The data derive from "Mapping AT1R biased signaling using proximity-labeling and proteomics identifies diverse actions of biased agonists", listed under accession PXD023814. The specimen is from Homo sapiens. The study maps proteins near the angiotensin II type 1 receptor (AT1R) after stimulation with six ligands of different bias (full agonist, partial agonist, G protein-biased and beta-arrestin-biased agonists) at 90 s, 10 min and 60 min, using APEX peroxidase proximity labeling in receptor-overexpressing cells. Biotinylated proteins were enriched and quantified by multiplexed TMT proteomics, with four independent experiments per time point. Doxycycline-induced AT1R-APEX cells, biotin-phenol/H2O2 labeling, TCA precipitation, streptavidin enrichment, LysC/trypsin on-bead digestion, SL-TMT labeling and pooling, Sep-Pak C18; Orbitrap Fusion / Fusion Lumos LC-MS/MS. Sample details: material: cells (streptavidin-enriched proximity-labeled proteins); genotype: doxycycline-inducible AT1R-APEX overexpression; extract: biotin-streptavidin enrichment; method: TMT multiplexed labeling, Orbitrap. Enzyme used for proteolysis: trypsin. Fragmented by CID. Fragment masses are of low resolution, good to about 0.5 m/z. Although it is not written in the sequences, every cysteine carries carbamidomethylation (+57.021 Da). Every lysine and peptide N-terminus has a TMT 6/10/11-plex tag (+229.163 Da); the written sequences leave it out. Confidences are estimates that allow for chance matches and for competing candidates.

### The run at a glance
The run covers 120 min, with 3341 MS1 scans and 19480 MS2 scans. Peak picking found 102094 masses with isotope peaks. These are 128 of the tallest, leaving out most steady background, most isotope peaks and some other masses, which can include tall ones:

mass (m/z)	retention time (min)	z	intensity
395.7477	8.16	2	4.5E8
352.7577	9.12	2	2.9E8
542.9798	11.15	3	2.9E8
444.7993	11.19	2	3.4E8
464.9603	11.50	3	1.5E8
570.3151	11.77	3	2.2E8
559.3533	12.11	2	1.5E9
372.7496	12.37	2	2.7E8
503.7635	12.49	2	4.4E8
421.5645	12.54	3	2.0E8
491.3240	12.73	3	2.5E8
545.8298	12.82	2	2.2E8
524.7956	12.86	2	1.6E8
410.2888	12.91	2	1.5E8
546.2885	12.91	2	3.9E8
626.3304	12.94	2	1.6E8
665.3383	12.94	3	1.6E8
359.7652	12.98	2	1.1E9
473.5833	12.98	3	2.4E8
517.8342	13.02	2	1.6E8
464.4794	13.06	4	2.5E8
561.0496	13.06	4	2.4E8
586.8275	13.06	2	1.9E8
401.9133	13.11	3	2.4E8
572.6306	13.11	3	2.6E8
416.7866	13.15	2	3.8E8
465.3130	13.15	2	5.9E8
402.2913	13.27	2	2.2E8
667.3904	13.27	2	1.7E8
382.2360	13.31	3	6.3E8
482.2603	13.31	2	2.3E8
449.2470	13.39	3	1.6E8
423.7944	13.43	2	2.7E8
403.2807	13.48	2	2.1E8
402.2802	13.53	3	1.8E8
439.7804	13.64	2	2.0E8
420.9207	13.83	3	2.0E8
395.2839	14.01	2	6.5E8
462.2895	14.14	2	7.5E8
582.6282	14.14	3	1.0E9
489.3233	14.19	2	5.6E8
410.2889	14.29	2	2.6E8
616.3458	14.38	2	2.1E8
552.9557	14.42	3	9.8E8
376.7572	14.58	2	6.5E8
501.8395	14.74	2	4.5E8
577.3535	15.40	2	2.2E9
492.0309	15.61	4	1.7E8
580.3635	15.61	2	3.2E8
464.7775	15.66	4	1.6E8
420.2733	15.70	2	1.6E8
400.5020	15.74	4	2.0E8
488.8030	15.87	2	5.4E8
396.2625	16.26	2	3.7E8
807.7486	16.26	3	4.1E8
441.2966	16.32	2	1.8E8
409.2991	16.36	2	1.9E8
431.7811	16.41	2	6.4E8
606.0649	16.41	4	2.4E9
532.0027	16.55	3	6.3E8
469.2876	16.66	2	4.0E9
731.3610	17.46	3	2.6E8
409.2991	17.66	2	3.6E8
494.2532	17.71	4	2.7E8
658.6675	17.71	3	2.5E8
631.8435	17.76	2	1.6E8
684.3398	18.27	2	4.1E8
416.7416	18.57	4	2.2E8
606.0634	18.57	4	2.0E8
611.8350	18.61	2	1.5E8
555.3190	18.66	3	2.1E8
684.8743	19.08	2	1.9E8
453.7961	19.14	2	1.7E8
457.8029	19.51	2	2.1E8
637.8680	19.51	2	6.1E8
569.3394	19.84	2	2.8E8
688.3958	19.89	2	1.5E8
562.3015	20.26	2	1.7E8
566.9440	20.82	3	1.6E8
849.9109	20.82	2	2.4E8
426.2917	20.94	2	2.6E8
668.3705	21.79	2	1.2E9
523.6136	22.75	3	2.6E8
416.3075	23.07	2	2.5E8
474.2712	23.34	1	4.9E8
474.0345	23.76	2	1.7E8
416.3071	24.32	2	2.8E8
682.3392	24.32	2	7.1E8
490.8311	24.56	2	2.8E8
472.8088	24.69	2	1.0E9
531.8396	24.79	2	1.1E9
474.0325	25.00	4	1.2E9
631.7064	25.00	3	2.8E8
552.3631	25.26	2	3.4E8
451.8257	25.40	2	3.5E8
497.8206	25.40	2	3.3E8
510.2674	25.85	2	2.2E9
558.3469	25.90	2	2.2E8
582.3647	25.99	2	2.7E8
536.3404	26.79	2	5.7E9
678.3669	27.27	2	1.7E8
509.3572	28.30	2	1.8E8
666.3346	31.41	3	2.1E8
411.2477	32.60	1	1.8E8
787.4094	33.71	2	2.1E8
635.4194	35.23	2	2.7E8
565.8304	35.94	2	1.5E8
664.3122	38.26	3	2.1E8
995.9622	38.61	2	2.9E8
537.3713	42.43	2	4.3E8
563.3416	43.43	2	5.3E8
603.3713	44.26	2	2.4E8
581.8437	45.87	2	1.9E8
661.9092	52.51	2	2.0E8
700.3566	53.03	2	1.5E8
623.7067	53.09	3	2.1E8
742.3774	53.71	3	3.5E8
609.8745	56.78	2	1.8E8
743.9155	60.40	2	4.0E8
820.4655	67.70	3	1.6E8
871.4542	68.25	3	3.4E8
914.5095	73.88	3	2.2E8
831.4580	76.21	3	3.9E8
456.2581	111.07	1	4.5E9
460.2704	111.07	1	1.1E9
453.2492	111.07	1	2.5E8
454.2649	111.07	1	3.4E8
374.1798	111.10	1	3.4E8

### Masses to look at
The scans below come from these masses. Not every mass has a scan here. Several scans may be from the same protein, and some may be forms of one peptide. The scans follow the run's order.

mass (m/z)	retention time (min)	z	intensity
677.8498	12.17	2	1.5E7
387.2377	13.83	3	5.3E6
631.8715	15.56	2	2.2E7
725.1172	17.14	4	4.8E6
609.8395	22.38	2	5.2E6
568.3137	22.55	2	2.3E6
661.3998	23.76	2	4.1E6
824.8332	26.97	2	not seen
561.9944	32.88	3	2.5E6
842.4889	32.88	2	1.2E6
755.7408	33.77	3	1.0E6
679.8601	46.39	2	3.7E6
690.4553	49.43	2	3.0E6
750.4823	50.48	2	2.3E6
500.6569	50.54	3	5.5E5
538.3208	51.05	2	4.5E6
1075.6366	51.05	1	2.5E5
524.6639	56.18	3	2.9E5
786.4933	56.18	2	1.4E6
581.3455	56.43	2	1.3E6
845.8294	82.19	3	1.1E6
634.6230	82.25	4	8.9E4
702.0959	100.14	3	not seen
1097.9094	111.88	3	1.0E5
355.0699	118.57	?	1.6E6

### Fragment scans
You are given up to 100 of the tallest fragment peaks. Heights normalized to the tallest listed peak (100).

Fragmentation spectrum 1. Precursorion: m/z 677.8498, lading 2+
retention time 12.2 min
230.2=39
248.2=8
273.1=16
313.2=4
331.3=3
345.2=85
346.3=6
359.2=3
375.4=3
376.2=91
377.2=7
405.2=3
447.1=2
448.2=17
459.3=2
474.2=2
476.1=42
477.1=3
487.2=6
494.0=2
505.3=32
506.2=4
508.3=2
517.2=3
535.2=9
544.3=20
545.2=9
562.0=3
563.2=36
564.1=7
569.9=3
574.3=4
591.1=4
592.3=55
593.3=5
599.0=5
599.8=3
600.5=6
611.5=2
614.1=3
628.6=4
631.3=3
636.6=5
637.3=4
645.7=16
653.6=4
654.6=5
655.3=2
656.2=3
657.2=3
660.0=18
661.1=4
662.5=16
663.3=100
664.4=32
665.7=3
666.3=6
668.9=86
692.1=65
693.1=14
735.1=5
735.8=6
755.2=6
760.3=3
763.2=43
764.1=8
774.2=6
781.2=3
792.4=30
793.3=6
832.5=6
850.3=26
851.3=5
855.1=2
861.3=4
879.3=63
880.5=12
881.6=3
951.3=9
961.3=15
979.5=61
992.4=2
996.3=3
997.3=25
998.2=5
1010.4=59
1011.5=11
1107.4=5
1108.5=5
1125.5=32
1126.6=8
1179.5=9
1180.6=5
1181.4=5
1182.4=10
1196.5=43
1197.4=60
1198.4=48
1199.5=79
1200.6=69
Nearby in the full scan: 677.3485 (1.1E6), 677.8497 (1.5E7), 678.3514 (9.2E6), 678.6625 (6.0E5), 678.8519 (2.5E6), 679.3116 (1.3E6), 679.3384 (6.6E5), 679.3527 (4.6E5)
Annotation:
- 376.2: y1
- 505.3: y2
- 592.3: y3
- 663.3: y4
- 792.4: y5
- 879.3: y6
- 1010.4: y7
- 345.2: b1
- 476.1: b2
- 563.2: b3
- 763.2: b5
- 850.3: b6
- 359.2: y1-NH3
- 487.2: y2-H2O
- 574.3: y3-H2O
- 861.3: y6-H2O
- 992.4: y7-H2O
- 961.3: b7-H2O
- 448.2: a2
- 535.2: a3
- 668.9: prec-H2O 2+
- 377.2: y1 M+1
- 477.1: b2 M+1
- 506.2: y2 M+1
- 564.1: b3 M+1
- 593.3: y3 M+1
- 664.4: y4 M+1
- 764.1: b5 M+1
- 793.3: y5 M+1
- 851.3: b6 M+1
- 880.5: y6 M+1
- 1011.5: y7 M+1
Candidate: DMSEASEK, probability 99%

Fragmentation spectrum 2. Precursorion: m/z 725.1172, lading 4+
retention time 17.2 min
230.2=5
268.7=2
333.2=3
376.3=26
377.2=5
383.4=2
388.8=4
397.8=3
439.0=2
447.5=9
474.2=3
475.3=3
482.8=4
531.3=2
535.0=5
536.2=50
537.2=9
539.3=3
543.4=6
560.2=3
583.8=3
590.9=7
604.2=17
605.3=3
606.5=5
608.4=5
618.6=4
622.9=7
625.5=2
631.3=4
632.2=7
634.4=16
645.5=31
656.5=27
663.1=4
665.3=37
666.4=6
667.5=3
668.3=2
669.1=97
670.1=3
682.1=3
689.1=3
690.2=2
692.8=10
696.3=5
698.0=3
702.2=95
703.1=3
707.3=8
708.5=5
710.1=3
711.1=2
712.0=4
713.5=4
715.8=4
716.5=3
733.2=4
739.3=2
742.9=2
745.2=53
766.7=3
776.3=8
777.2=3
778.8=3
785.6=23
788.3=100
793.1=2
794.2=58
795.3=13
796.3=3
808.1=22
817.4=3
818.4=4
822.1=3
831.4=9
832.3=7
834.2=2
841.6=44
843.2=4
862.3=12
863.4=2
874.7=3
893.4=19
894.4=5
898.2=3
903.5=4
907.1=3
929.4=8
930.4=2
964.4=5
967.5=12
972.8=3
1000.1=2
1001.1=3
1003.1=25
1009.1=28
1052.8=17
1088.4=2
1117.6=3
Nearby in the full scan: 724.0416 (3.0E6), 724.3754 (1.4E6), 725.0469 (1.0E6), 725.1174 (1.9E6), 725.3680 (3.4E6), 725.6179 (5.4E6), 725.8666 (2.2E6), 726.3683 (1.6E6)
Annotation:
- 376.3: y1
- 536.2: y2
- 665.3: y3
- 794.2: y4
- 893.4: y5
- 447.5: y5 2+
- 964.4: y6
- 634.4: b9 2+
- 831.4: b13 2+
- 967.5: b16 2+
- 645.5: b16 3+
- 1003.1: b17 2+
- 669.1: b17 3+
- 1052.8: b18 2+
- 702.2: b18 3+
- 745.2: b19 3+
- 788.3: b20 3+
- 841.6: b21 3+
- 776.3: y4-H2O
- 377.2: y1 M+1
- 537.2: y2 M+1
- 666.4: y3 M+1
- 777.2: y4-H2O M+1
- 795.3: y4 M+1
Candidate: REQSHAEISPPAESGQAVEECK, probability 99%

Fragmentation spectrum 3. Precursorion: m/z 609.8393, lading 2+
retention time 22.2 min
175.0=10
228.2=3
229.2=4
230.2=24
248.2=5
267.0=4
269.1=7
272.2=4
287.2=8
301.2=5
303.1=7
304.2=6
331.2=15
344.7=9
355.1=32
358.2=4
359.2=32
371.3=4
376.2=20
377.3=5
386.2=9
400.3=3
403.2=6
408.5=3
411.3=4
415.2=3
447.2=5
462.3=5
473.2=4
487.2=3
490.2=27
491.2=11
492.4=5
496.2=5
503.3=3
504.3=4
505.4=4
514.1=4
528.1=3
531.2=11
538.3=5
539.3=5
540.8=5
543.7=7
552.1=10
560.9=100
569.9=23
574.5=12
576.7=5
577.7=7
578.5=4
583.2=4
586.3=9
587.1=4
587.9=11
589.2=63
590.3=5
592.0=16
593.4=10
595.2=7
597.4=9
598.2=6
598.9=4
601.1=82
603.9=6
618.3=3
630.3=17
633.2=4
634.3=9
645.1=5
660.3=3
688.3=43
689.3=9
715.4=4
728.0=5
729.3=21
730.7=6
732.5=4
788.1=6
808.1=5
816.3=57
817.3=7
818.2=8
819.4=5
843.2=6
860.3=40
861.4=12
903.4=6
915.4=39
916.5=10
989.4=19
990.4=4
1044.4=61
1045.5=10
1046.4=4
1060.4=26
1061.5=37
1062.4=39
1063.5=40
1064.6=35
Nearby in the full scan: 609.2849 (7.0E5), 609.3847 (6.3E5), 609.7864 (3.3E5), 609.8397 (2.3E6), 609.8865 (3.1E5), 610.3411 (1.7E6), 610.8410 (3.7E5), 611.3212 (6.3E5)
Annotation:
- 175.0: y1
- 403.2: y3
- 531.2: y4
- 630.3: y5
- 729.3: y6
- 860.3: y7
- 359.2: b1
- 490.2: b2
- 589.2: b3
- 688.3: b4
- 816.3: b5
- 915.4: b6
- 1044.4: b7
- 386.2: y3-NH3
- 514.1: y4-NH3
- 331.2: a1
- 660.3: a4
- 601.1: prec-H2O 2+
- 491.2: b2 M+1
- 590.3: b3 M+1
- 689.3: b4 M+1
- 817.3: b5 M+1
- 861.4: y7 M+1
- 916.5: b6 M+1
- 1045.5: b7 M+1
Candidate: EMVVQVER, probability 99%

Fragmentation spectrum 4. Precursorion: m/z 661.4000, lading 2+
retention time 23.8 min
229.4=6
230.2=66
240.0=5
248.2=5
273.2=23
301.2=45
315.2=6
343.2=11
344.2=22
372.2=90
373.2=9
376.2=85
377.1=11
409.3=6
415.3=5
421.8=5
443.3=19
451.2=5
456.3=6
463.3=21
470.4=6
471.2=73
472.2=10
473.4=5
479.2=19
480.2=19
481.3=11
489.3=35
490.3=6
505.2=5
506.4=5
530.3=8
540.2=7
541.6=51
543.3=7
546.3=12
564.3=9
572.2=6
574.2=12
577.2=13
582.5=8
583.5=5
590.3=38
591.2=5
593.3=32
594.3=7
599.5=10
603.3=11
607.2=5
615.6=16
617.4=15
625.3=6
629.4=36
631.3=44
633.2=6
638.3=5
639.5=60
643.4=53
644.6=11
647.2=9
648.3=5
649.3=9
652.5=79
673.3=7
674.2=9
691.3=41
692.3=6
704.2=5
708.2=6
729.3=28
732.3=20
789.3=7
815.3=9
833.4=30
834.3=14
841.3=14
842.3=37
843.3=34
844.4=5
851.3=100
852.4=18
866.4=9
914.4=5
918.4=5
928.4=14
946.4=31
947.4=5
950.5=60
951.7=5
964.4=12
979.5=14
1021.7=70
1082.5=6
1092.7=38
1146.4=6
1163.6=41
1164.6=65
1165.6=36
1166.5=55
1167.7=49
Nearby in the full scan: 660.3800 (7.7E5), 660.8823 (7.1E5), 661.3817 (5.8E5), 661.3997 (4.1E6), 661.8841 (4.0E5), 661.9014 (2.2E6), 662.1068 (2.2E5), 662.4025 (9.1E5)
Annotation:
- 376.2: y1
- 489.3: y2
- 590.3: y3
- 691.3: y4
- 851.3: y5
- 950.5: y6
- 1021.7: y7
- 301.2: b1
- 372.2: b2
- 471.2: b3
- 631.3: b4
- 732.3: b5
- 833.4: b6
- 946.4: b7
- 572.2: y3-H2O
- 673.3: y4-H2O
- 815.3: b6-H2O
- 928.4: b7-H2O
- 273.2: a1
- 344.2: a2
- 443.3: a3
- 603.3: a4
- 652.5: prec-H2O 2+
- 373.2: b2 M+1
- 377.1: y1 M+1
- 472.2: b3 M+1
- 490.3: y2 M+1
- 591.2: y3 M+1
- 692.3: y4 M+1
- 834.3: b6 M+1
- 852.4: y5 M+1
- 947.4: b7 M+1
Candidate: AAVCTTLK, probability 99%

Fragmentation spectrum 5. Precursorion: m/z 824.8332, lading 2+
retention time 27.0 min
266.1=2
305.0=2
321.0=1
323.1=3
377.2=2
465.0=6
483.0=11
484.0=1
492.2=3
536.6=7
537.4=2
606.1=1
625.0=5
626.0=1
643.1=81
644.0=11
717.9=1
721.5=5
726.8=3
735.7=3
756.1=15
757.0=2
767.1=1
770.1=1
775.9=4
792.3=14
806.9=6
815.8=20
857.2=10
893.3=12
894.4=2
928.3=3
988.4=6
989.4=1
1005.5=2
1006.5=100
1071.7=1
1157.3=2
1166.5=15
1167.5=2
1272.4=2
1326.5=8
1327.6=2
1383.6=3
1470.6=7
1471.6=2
Annotation:
- 266.1: y2
- 323.1: y3
- 483.0: y4
- 643.1: y5
- 756.1: y6
- 857.2: y7
- 928.3: y8
- 492.2: b2
- 721.5: b5
- 792.3: b6
- 893.3: b7
- 1006.5: b8
- 1166.5: b9
- 1326.5: b10
- 1383.6: b11
- 1470.6: b12
- 465.0: y4-H2O
- 625.0: y5-H2O
- 988.4: b8-H2O
- 815.8: prec-H2O 2+
- 484.0: y4 M+1
- 626.0: y5-H2O M+1
- 644.0: y5 M+1
- 757.0: y6 M+1
- 894.4: b7 M+1
- 989.4: b8-H2O M+1
- 1167.5: b9 M+1
- 1327.6: b10 M+1
- 1471.6: b12 M+1
Candidate: FDGGDATICCGSC, probability 99%

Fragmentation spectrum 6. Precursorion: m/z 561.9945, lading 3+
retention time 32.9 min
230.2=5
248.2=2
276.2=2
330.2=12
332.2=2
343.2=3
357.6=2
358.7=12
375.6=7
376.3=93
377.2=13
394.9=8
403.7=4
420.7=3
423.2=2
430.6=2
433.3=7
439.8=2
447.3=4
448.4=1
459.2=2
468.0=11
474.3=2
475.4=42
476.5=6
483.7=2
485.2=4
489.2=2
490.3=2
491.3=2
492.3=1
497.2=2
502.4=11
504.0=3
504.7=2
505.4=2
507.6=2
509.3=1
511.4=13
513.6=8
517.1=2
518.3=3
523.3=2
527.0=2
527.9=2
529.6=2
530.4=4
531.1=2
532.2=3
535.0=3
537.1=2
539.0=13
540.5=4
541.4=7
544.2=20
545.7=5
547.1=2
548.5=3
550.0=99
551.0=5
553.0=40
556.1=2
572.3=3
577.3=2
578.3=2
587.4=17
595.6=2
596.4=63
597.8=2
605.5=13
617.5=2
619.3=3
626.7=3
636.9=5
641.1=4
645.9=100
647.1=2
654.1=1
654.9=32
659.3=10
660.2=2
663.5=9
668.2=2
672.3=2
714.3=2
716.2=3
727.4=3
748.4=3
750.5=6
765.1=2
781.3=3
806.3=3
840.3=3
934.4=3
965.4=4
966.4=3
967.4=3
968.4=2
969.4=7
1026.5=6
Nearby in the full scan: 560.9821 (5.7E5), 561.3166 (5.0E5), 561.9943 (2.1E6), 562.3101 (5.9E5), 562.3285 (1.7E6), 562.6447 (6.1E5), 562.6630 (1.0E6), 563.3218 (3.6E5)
Annotation:
- 376.3: y1
- 475.4: y2
- 663.5: y4
- 750.5: y5
- 439.8: y6 2+
- 572.3: b4
- 659.3: b5
- 330.2: b5 2+
- 934.4: b7
- 468.0: b7 2+
- 511.4: b8 2+
- 605.5: b10 2+
- 654.9: b11 2+
- 502.4: b8-H2O 2+
- 553.0: b9-H2O 2+
- 596.4: b10-H2O 2+
- 645.9: b11-H2O 2+
- 544.2: y3-H2O or a4
- 377.2: y1 M+1
- 476.5: y2 M+1
- 660.2: b5 M+1
Candidate: TVAASFQSTSVK, probability 99%

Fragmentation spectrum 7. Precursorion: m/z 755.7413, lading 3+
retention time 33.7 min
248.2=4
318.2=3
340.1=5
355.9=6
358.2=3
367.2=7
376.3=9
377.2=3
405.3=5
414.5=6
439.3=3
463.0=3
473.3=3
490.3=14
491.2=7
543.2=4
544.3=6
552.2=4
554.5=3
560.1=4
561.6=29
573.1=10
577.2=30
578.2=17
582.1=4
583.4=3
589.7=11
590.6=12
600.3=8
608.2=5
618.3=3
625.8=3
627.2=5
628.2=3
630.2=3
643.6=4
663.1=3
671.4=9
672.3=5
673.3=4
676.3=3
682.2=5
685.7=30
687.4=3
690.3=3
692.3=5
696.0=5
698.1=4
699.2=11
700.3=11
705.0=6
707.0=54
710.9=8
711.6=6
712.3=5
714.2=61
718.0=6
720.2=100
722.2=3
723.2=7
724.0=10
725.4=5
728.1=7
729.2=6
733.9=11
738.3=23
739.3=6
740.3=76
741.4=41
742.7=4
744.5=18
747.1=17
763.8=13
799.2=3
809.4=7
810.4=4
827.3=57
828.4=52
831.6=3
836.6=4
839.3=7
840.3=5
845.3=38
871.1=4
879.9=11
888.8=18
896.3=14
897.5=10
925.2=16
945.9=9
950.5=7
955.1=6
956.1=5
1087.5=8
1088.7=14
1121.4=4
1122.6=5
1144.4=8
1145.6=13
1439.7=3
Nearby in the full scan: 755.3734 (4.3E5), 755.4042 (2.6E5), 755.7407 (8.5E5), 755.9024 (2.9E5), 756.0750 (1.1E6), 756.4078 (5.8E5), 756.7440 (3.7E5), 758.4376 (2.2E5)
Annotation:
- 376.3: y1
- 490.3: y2
- 577.2: y3
- 740.3: y4
- 839.3: y5
- 896.3: y6
- 1121.4: y8
- 561.6: y8 2+
- 589.7: y9 2+
- 671.4: y10 2+
- 720.2: y11 2+
- 367.2: b1
- 627.2: b3
- 827.3: b5
- 1087.5: b7
- 1144.4: b8
- 573.1: b8 2+
- 685.7: b10 2+
- 714.2: b11 2+
- 763.8: b12 2+
- 845.3: b13 2+
- 888.8: b14 2+
- 945.9: b15 2+
- 560.1: y3-NH3
- 722.2: y4-H2O
- 723.2: y4-NH3
- 809.4: b5-H2O
- 879.9: b14-NH3 2+ or b14-H2O 2+
- 377.2: y1 M+1
- 628.2: b3 M+1
- 741.4: y4 M+1
- 810.4: b5-H2O M+1
Candidate: HPYTVPYGPQGVYSNK, probability 99%

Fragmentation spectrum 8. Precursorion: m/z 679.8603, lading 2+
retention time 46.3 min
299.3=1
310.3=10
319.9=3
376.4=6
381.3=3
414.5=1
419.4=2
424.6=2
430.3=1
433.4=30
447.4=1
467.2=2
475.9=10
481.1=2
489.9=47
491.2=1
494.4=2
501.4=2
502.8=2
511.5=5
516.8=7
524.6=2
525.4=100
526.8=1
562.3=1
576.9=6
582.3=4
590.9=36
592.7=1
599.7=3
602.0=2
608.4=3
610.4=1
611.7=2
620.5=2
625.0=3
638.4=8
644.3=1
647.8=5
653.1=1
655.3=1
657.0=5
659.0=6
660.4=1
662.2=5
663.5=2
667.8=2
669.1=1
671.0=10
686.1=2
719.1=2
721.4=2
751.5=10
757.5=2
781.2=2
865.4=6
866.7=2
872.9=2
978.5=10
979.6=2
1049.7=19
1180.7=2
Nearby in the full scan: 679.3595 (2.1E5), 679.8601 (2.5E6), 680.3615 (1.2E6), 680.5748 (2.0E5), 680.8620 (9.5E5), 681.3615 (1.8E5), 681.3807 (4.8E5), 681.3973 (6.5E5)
Annotation:
- 310.3: y2
- 381.3: y3
- 494.4: y4
- 608.4: y5
- 721.4: y6
- 501.4: b3
- 638.4: b4
- 751.5: b5
- 433.4: b6 2+
- 978.5: b7
- 489.9: b7 2+
- 1049.7: b8
- 525.4: b8 2+
- 1180.7: b9
- 590.9: b9 2+
- 671.0: prec-H2O 2+
- 979.6: b7 M+1
Candidate: LASHLNLAMC, probability 99%

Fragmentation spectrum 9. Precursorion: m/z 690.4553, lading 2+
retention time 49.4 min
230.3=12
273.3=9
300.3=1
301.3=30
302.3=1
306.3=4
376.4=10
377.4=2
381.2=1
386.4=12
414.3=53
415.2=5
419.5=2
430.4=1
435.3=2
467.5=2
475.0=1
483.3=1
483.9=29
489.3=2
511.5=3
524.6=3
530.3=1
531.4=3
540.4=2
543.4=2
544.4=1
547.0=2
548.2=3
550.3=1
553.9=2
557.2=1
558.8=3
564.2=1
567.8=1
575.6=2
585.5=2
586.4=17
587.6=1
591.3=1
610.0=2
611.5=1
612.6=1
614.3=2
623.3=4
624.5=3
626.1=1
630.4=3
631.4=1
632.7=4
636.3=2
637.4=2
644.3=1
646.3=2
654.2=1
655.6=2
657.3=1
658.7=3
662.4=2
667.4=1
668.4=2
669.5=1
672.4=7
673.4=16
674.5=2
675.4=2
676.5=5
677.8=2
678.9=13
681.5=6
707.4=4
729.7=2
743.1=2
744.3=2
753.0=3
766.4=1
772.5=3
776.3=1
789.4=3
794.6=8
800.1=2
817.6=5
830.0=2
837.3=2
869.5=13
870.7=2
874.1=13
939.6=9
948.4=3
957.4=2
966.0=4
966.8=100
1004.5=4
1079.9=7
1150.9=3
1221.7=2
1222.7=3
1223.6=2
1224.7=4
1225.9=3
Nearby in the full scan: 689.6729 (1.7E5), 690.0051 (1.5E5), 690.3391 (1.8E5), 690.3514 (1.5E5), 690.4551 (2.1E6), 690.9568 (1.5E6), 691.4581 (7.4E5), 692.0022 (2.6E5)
Annotation:
- 376.4: y1
- 586.4: y3
- 673.4: y4
- 772.5: y5
- 869.5: y6
- 435.3: y6 2+
- 966.8: y7
- 483.9: y7 2+
- 1079.9: y8
- 301.3: b1
- 414.3: b2
- 511.5: b3
- 707.4: b5
- 794.6: b6
- 273.3: a1
- 386.4: a2
- 681.5: prec-H2O 2+
- 377.4: y1 M+1
- 415.2: b2 M+1
- 587.6: y3 M+1
- 674.5: y4 M+1
Candidate: ALPPVSPLK, probability 99%

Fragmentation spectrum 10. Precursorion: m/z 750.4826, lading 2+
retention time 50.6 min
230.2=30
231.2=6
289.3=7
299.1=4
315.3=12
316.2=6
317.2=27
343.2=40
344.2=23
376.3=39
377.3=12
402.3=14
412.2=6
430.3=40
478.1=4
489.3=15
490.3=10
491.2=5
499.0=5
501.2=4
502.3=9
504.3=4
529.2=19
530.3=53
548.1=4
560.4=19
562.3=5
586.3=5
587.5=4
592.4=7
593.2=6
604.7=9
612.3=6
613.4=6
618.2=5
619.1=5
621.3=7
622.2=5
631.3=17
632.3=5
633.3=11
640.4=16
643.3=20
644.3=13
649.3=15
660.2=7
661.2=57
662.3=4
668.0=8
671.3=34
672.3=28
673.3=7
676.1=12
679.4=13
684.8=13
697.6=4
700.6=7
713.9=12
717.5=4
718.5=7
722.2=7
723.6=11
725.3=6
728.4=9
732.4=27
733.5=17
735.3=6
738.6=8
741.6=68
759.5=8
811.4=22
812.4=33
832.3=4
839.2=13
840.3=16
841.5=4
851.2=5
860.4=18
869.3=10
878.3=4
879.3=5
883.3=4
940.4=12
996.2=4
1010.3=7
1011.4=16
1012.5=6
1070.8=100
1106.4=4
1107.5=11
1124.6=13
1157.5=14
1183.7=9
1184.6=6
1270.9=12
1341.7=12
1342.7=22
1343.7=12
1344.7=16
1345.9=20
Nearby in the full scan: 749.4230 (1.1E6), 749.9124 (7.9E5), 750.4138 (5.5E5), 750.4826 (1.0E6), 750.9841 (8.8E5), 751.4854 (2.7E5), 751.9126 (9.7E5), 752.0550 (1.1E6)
Annotation:
- 376.3: y1
- 489.3: y2
- 560.4: y3
- 631.3: y4
- 759.5: y5
- 860.4: y6
- 1070.8: y8
- 1183.7: y9
- 592.4: y9 2+
- 317.2: b1
- 430.3: b2
- 640.4: b4
- 869.3: b6
- 940.4: b7
- 1011.4: b8
- 1124.6: b9
- 412.2: b2-H2O
- 723.6: b5-H2O
- 1107.5: b9-NH3
- 289.3: a1
- 402.3: a2
- 612.3: a4
- 741.6: prec-H2O 2+
- 377.3: y1 M+1
- 632.3: y4 M+1
- 1012.5: b8 M+1
- 1184.6: y9 M+1
Candidate: SLPLTQAALK, probability 99%

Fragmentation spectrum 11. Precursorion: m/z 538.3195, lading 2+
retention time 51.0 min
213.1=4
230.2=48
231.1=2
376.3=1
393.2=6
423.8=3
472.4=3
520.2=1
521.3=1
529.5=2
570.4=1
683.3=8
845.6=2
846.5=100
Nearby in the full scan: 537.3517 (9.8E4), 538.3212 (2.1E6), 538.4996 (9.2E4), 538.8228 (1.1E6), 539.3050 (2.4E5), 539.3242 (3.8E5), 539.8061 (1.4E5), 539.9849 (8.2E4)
Annotation:
- 230.2: y2
- 393.2: y3
- 570.4: b3
- 683.3: b4
- 846.5: b5
- 213.1: y2-NH3
- 529.5: prec-H2O 2+
Candidate: VLQLYPN, probability 95%

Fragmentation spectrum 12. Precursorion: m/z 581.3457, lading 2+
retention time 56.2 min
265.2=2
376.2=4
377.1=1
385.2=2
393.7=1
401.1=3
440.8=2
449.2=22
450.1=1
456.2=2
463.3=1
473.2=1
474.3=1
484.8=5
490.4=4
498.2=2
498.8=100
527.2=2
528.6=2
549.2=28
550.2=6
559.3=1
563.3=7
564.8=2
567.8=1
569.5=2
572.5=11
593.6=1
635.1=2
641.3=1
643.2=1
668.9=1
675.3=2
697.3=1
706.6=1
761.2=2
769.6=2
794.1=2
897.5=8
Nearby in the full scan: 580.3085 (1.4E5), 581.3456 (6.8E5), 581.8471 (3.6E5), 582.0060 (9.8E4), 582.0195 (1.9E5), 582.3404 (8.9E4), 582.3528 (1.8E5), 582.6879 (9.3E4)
Annotation:
- 265.2: y2
- 456.2: b2
- 769.6: b5
- 897.5: b6
- 376.2: y3-NH3
- 572.5: prec-H2O 2+
- 377.1: y3-NH3 M+1
Candidate: LLANQQVF, probability 80%

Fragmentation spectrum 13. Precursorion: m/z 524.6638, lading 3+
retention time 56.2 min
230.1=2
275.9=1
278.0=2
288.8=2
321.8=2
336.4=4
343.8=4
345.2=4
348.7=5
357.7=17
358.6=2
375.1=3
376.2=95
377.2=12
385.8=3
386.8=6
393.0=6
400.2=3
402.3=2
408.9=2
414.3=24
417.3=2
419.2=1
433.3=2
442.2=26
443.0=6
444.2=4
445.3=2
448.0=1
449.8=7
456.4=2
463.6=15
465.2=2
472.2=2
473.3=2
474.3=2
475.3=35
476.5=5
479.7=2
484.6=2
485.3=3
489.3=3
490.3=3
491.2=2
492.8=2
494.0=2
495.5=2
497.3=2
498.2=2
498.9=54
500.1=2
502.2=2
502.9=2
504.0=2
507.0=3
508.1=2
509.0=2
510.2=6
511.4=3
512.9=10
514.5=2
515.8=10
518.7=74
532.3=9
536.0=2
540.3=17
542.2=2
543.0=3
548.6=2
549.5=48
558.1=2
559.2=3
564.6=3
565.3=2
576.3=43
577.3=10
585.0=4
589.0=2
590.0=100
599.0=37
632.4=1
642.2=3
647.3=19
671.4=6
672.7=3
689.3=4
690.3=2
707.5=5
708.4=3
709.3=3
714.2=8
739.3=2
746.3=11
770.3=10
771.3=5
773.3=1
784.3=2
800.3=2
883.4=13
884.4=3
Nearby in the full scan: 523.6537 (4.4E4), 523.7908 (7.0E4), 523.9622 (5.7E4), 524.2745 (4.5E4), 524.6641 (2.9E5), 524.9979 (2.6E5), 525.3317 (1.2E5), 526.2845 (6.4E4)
Annotation:
- 376.2: y1
- 475.3: y2
- 576.3: y3
- 515.8: y7 2+
- 442.2: b2
- 642.2: b4
- 770.3: b5
- 883.4: b6
- 498.9: b7 2+
- 549.5: b8 2+
- 599.0: b9 2+
- 671.4: y4-H2O
- 540.3: b8-H2O 2+
- 590.0: b9-H2O 2+
- 414.3: a2
- 518.7: prec-H2O 3+
- 377.2: y1 M+1
- 476.5: y2 M+1
- 577.3: y3 M+1
- 771.3: b5 M+1
- 884.4: b6 M+1
Candidate: PDTVQLLTVK, probability 99%

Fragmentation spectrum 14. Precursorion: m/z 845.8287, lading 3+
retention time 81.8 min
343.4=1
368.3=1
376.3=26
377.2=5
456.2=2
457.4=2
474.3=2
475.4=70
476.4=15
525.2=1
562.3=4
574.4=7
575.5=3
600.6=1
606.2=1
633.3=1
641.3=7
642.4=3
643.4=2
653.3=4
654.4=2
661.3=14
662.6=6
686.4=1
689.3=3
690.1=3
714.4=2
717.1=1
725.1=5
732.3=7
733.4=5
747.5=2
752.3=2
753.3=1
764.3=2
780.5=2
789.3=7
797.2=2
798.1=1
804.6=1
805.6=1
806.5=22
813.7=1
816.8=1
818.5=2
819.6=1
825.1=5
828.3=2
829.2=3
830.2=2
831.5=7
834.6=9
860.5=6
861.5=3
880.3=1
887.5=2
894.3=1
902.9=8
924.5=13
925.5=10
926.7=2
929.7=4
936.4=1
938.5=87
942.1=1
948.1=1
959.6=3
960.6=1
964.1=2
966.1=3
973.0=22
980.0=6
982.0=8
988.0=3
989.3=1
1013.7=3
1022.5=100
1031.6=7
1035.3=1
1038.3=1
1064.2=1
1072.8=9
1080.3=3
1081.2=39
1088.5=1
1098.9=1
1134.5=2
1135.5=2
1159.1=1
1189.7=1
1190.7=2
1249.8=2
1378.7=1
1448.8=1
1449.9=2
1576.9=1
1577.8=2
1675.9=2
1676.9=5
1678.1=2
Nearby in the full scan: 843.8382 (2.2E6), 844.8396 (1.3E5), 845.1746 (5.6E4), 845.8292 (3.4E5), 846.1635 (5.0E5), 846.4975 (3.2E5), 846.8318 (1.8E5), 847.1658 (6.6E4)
Annotation:
- 376.3: y1
- 475.4: y2
- 574.4: y3
- 661.3: y4
- 732.3: y5
- 860.5: y6
- 959.6: y7
- 806.5: y13 2+
- 456.2: b2
- 641.3: b4
- 924.5: b6
- 689.3: b10 2+
- 725.1: b11 2+
- 1675.9: b13
- 902.9: b14 2+
- 938.5: b15 2+
- 1022.5: b17-H2O 2+
- 973.0: b16-H2O 2+ or b16-NH3 2+
- 377.2: y1 M+1
- 476.4: y2 M+1
- 575.5: y3 M+1
- 642.4: b4 M+1
- 861.5: y6 M+1
- 925.5: b6 M+1
- 960.6: y7 M+1
Candidate: LLGQPWPLNEAQVQASVVK, probability 99%

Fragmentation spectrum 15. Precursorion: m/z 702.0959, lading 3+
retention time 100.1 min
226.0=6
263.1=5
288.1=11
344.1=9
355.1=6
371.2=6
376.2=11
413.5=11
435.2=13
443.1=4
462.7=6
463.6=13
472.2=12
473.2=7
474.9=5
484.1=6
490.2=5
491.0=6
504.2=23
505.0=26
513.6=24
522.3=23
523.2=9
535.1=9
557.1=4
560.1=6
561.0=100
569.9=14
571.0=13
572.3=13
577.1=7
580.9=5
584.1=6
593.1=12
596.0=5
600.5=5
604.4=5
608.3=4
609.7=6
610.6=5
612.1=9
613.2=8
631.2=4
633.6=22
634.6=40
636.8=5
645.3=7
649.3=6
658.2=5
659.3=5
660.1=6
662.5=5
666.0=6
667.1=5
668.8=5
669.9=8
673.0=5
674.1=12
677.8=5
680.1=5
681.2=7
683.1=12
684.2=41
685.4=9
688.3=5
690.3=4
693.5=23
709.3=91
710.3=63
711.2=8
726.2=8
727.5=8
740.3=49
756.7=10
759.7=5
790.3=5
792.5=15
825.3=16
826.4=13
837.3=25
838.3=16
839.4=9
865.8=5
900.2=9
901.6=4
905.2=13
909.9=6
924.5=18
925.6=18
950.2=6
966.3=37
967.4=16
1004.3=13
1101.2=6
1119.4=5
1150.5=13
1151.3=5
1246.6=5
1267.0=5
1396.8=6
Annotation:
- 288.1: y2
- 612.1: y5
- 709.3: y6
- 355.1: y6 2+
- 837.3: y7
- 966.3: y8
- 726.2: b5
- 825.3: b6
- 924.5: b7
- 513.6: b8 2+
- 569.9: b9 2+
- 634.6: b10 2+
- 504.2: b8-H2O 2+
- 561.0: b9-H2O 2+
- 838.3: y7 M+1
- 967.4: y8 M+1
Candidate: ALQALVVTLEQPPNLLR, probability 99%

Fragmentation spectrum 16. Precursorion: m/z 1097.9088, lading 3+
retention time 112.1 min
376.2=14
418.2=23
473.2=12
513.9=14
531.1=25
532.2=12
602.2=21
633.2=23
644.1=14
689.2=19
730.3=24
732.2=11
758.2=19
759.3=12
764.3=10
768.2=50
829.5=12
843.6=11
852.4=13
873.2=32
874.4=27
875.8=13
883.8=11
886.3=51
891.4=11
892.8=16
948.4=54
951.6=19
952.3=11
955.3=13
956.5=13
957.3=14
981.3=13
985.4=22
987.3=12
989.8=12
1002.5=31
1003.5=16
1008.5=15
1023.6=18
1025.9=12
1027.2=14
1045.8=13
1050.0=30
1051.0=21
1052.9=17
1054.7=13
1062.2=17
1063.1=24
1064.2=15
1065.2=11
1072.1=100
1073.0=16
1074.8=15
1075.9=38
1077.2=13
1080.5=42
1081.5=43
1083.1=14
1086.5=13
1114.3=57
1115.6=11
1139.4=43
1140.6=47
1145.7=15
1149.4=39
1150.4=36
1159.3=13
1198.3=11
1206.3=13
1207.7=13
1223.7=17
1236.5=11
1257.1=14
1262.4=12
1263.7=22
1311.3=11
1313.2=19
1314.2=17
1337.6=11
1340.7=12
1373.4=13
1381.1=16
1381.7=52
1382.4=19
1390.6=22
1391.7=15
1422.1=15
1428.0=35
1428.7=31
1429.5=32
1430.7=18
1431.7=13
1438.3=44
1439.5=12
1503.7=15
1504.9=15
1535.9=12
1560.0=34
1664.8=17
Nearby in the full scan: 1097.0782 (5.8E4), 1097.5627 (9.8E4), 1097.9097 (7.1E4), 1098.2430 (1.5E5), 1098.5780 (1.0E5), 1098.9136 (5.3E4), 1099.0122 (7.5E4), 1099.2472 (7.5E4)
Annotation:
- 418.2: y3
- 531.1: y4
- 644.1: y5
- 758.2: y6
- 873.2: y7
- 1002.5: y8
- 1149.4: y9
- 1262.4: y10
- 1390.6: y11
- 1503.7: y12
- 1077.2: y19 2+
- 730.3: b5
- 955.3: b7
- 1139.4: b9
- 951.6: b17 2+
- 1072.1: b19 2+
- 1145.7: b20 2+
- 1381.7: b24 2+
- 1008.5: b8-H2O
- 829.5: b15-H2O 2+
- 1063.1: b19-H2O 2+
- 759.3: y6 M+1
- 1003.5: y8 M+1
- 1150.4: y9 M+1
- 1391.7: y11 M+1
- 1504.9: y12 M+1
Candidate: GIQSDPQALGSFSGTLLQIFEDNLLNER, probability 99%

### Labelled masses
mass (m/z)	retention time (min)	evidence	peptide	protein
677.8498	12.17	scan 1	DMSEASEK	AKAP12
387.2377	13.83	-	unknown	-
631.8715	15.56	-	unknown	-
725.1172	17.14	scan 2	REQSHAEISPPAESGQAVEECK	AKAP12
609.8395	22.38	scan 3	EMVVQVER	AKAP12
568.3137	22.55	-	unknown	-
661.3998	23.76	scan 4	AAVCTTLK	ATP11C
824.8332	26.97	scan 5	FDGGDATICCGSC	SHISA2
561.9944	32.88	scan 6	TVAASFQSTSVK	LIMA1
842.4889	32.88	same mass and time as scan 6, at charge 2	TVAASFQSTSVK	LIMA1
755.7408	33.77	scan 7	HPYTVPYGPQGVYSNK	PTPN14
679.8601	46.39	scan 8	LASHLNLAMC	FKBP4
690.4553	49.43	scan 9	ALPPVSPLK	EIF4G1
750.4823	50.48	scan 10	SLPLTQAALK	TCOF1
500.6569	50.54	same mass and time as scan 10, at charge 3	SLPLTQAALK	TCOF1
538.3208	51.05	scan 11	VLQLYPN	FKBP4
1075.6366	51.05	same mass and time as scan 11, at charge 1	VLQLYPN	FKBP4
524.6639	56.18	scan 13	PDTVQLLTVK	AKAP12
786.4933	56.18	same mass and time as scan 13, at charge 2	PDTVQLLTVK	AKAP12
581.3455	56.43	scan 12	LLANQQVF (uncertain)	LIMA1, if the peptide is right
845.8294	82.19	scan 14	LLGQPWPLNEAQVQASVVK	TCOF1
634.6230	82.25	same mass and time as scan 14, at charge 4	LLGQPWPLNEAQVQASVVK	TCOF1
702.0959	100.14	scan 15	ALQALVVTLEQPPNLLR	EIF4G1
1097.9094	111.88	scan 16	GIQSDPQALGSFSGTLLQIFEDNLLNER	TBCD
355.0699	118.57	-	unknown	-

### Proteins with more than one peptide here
- Scans 1, 2, 3 and 13: 4 peptides of A-kinase anchor protein 12 (AKAP12, Q02952). These scans cover residues 193-202, 245-266, 1336-1343 and 1633-1640 of its 1782 residues.
- Scans 8 and 11: 2 peptides of Peptidyl-prolyl cis-trans isomerase FKBP4 (FKBP4, Q02790). These scans cover residues 319-328 and 379-385 of its 459 residues.
- Scans 9 and 15: 2 peptides of Eukaryotic translation initiation factor 4 gamma 1 (EIF4G1, Q04637). These scans cover residues 1226-1234 and 1527-1543 of its 1599 residues.
- Scans 10 and 14: 2 peptides of Treacle protein (TCOF1, Q13428). These scans cover residues 1069-1078 and 1299-1317 of its 1488 residues.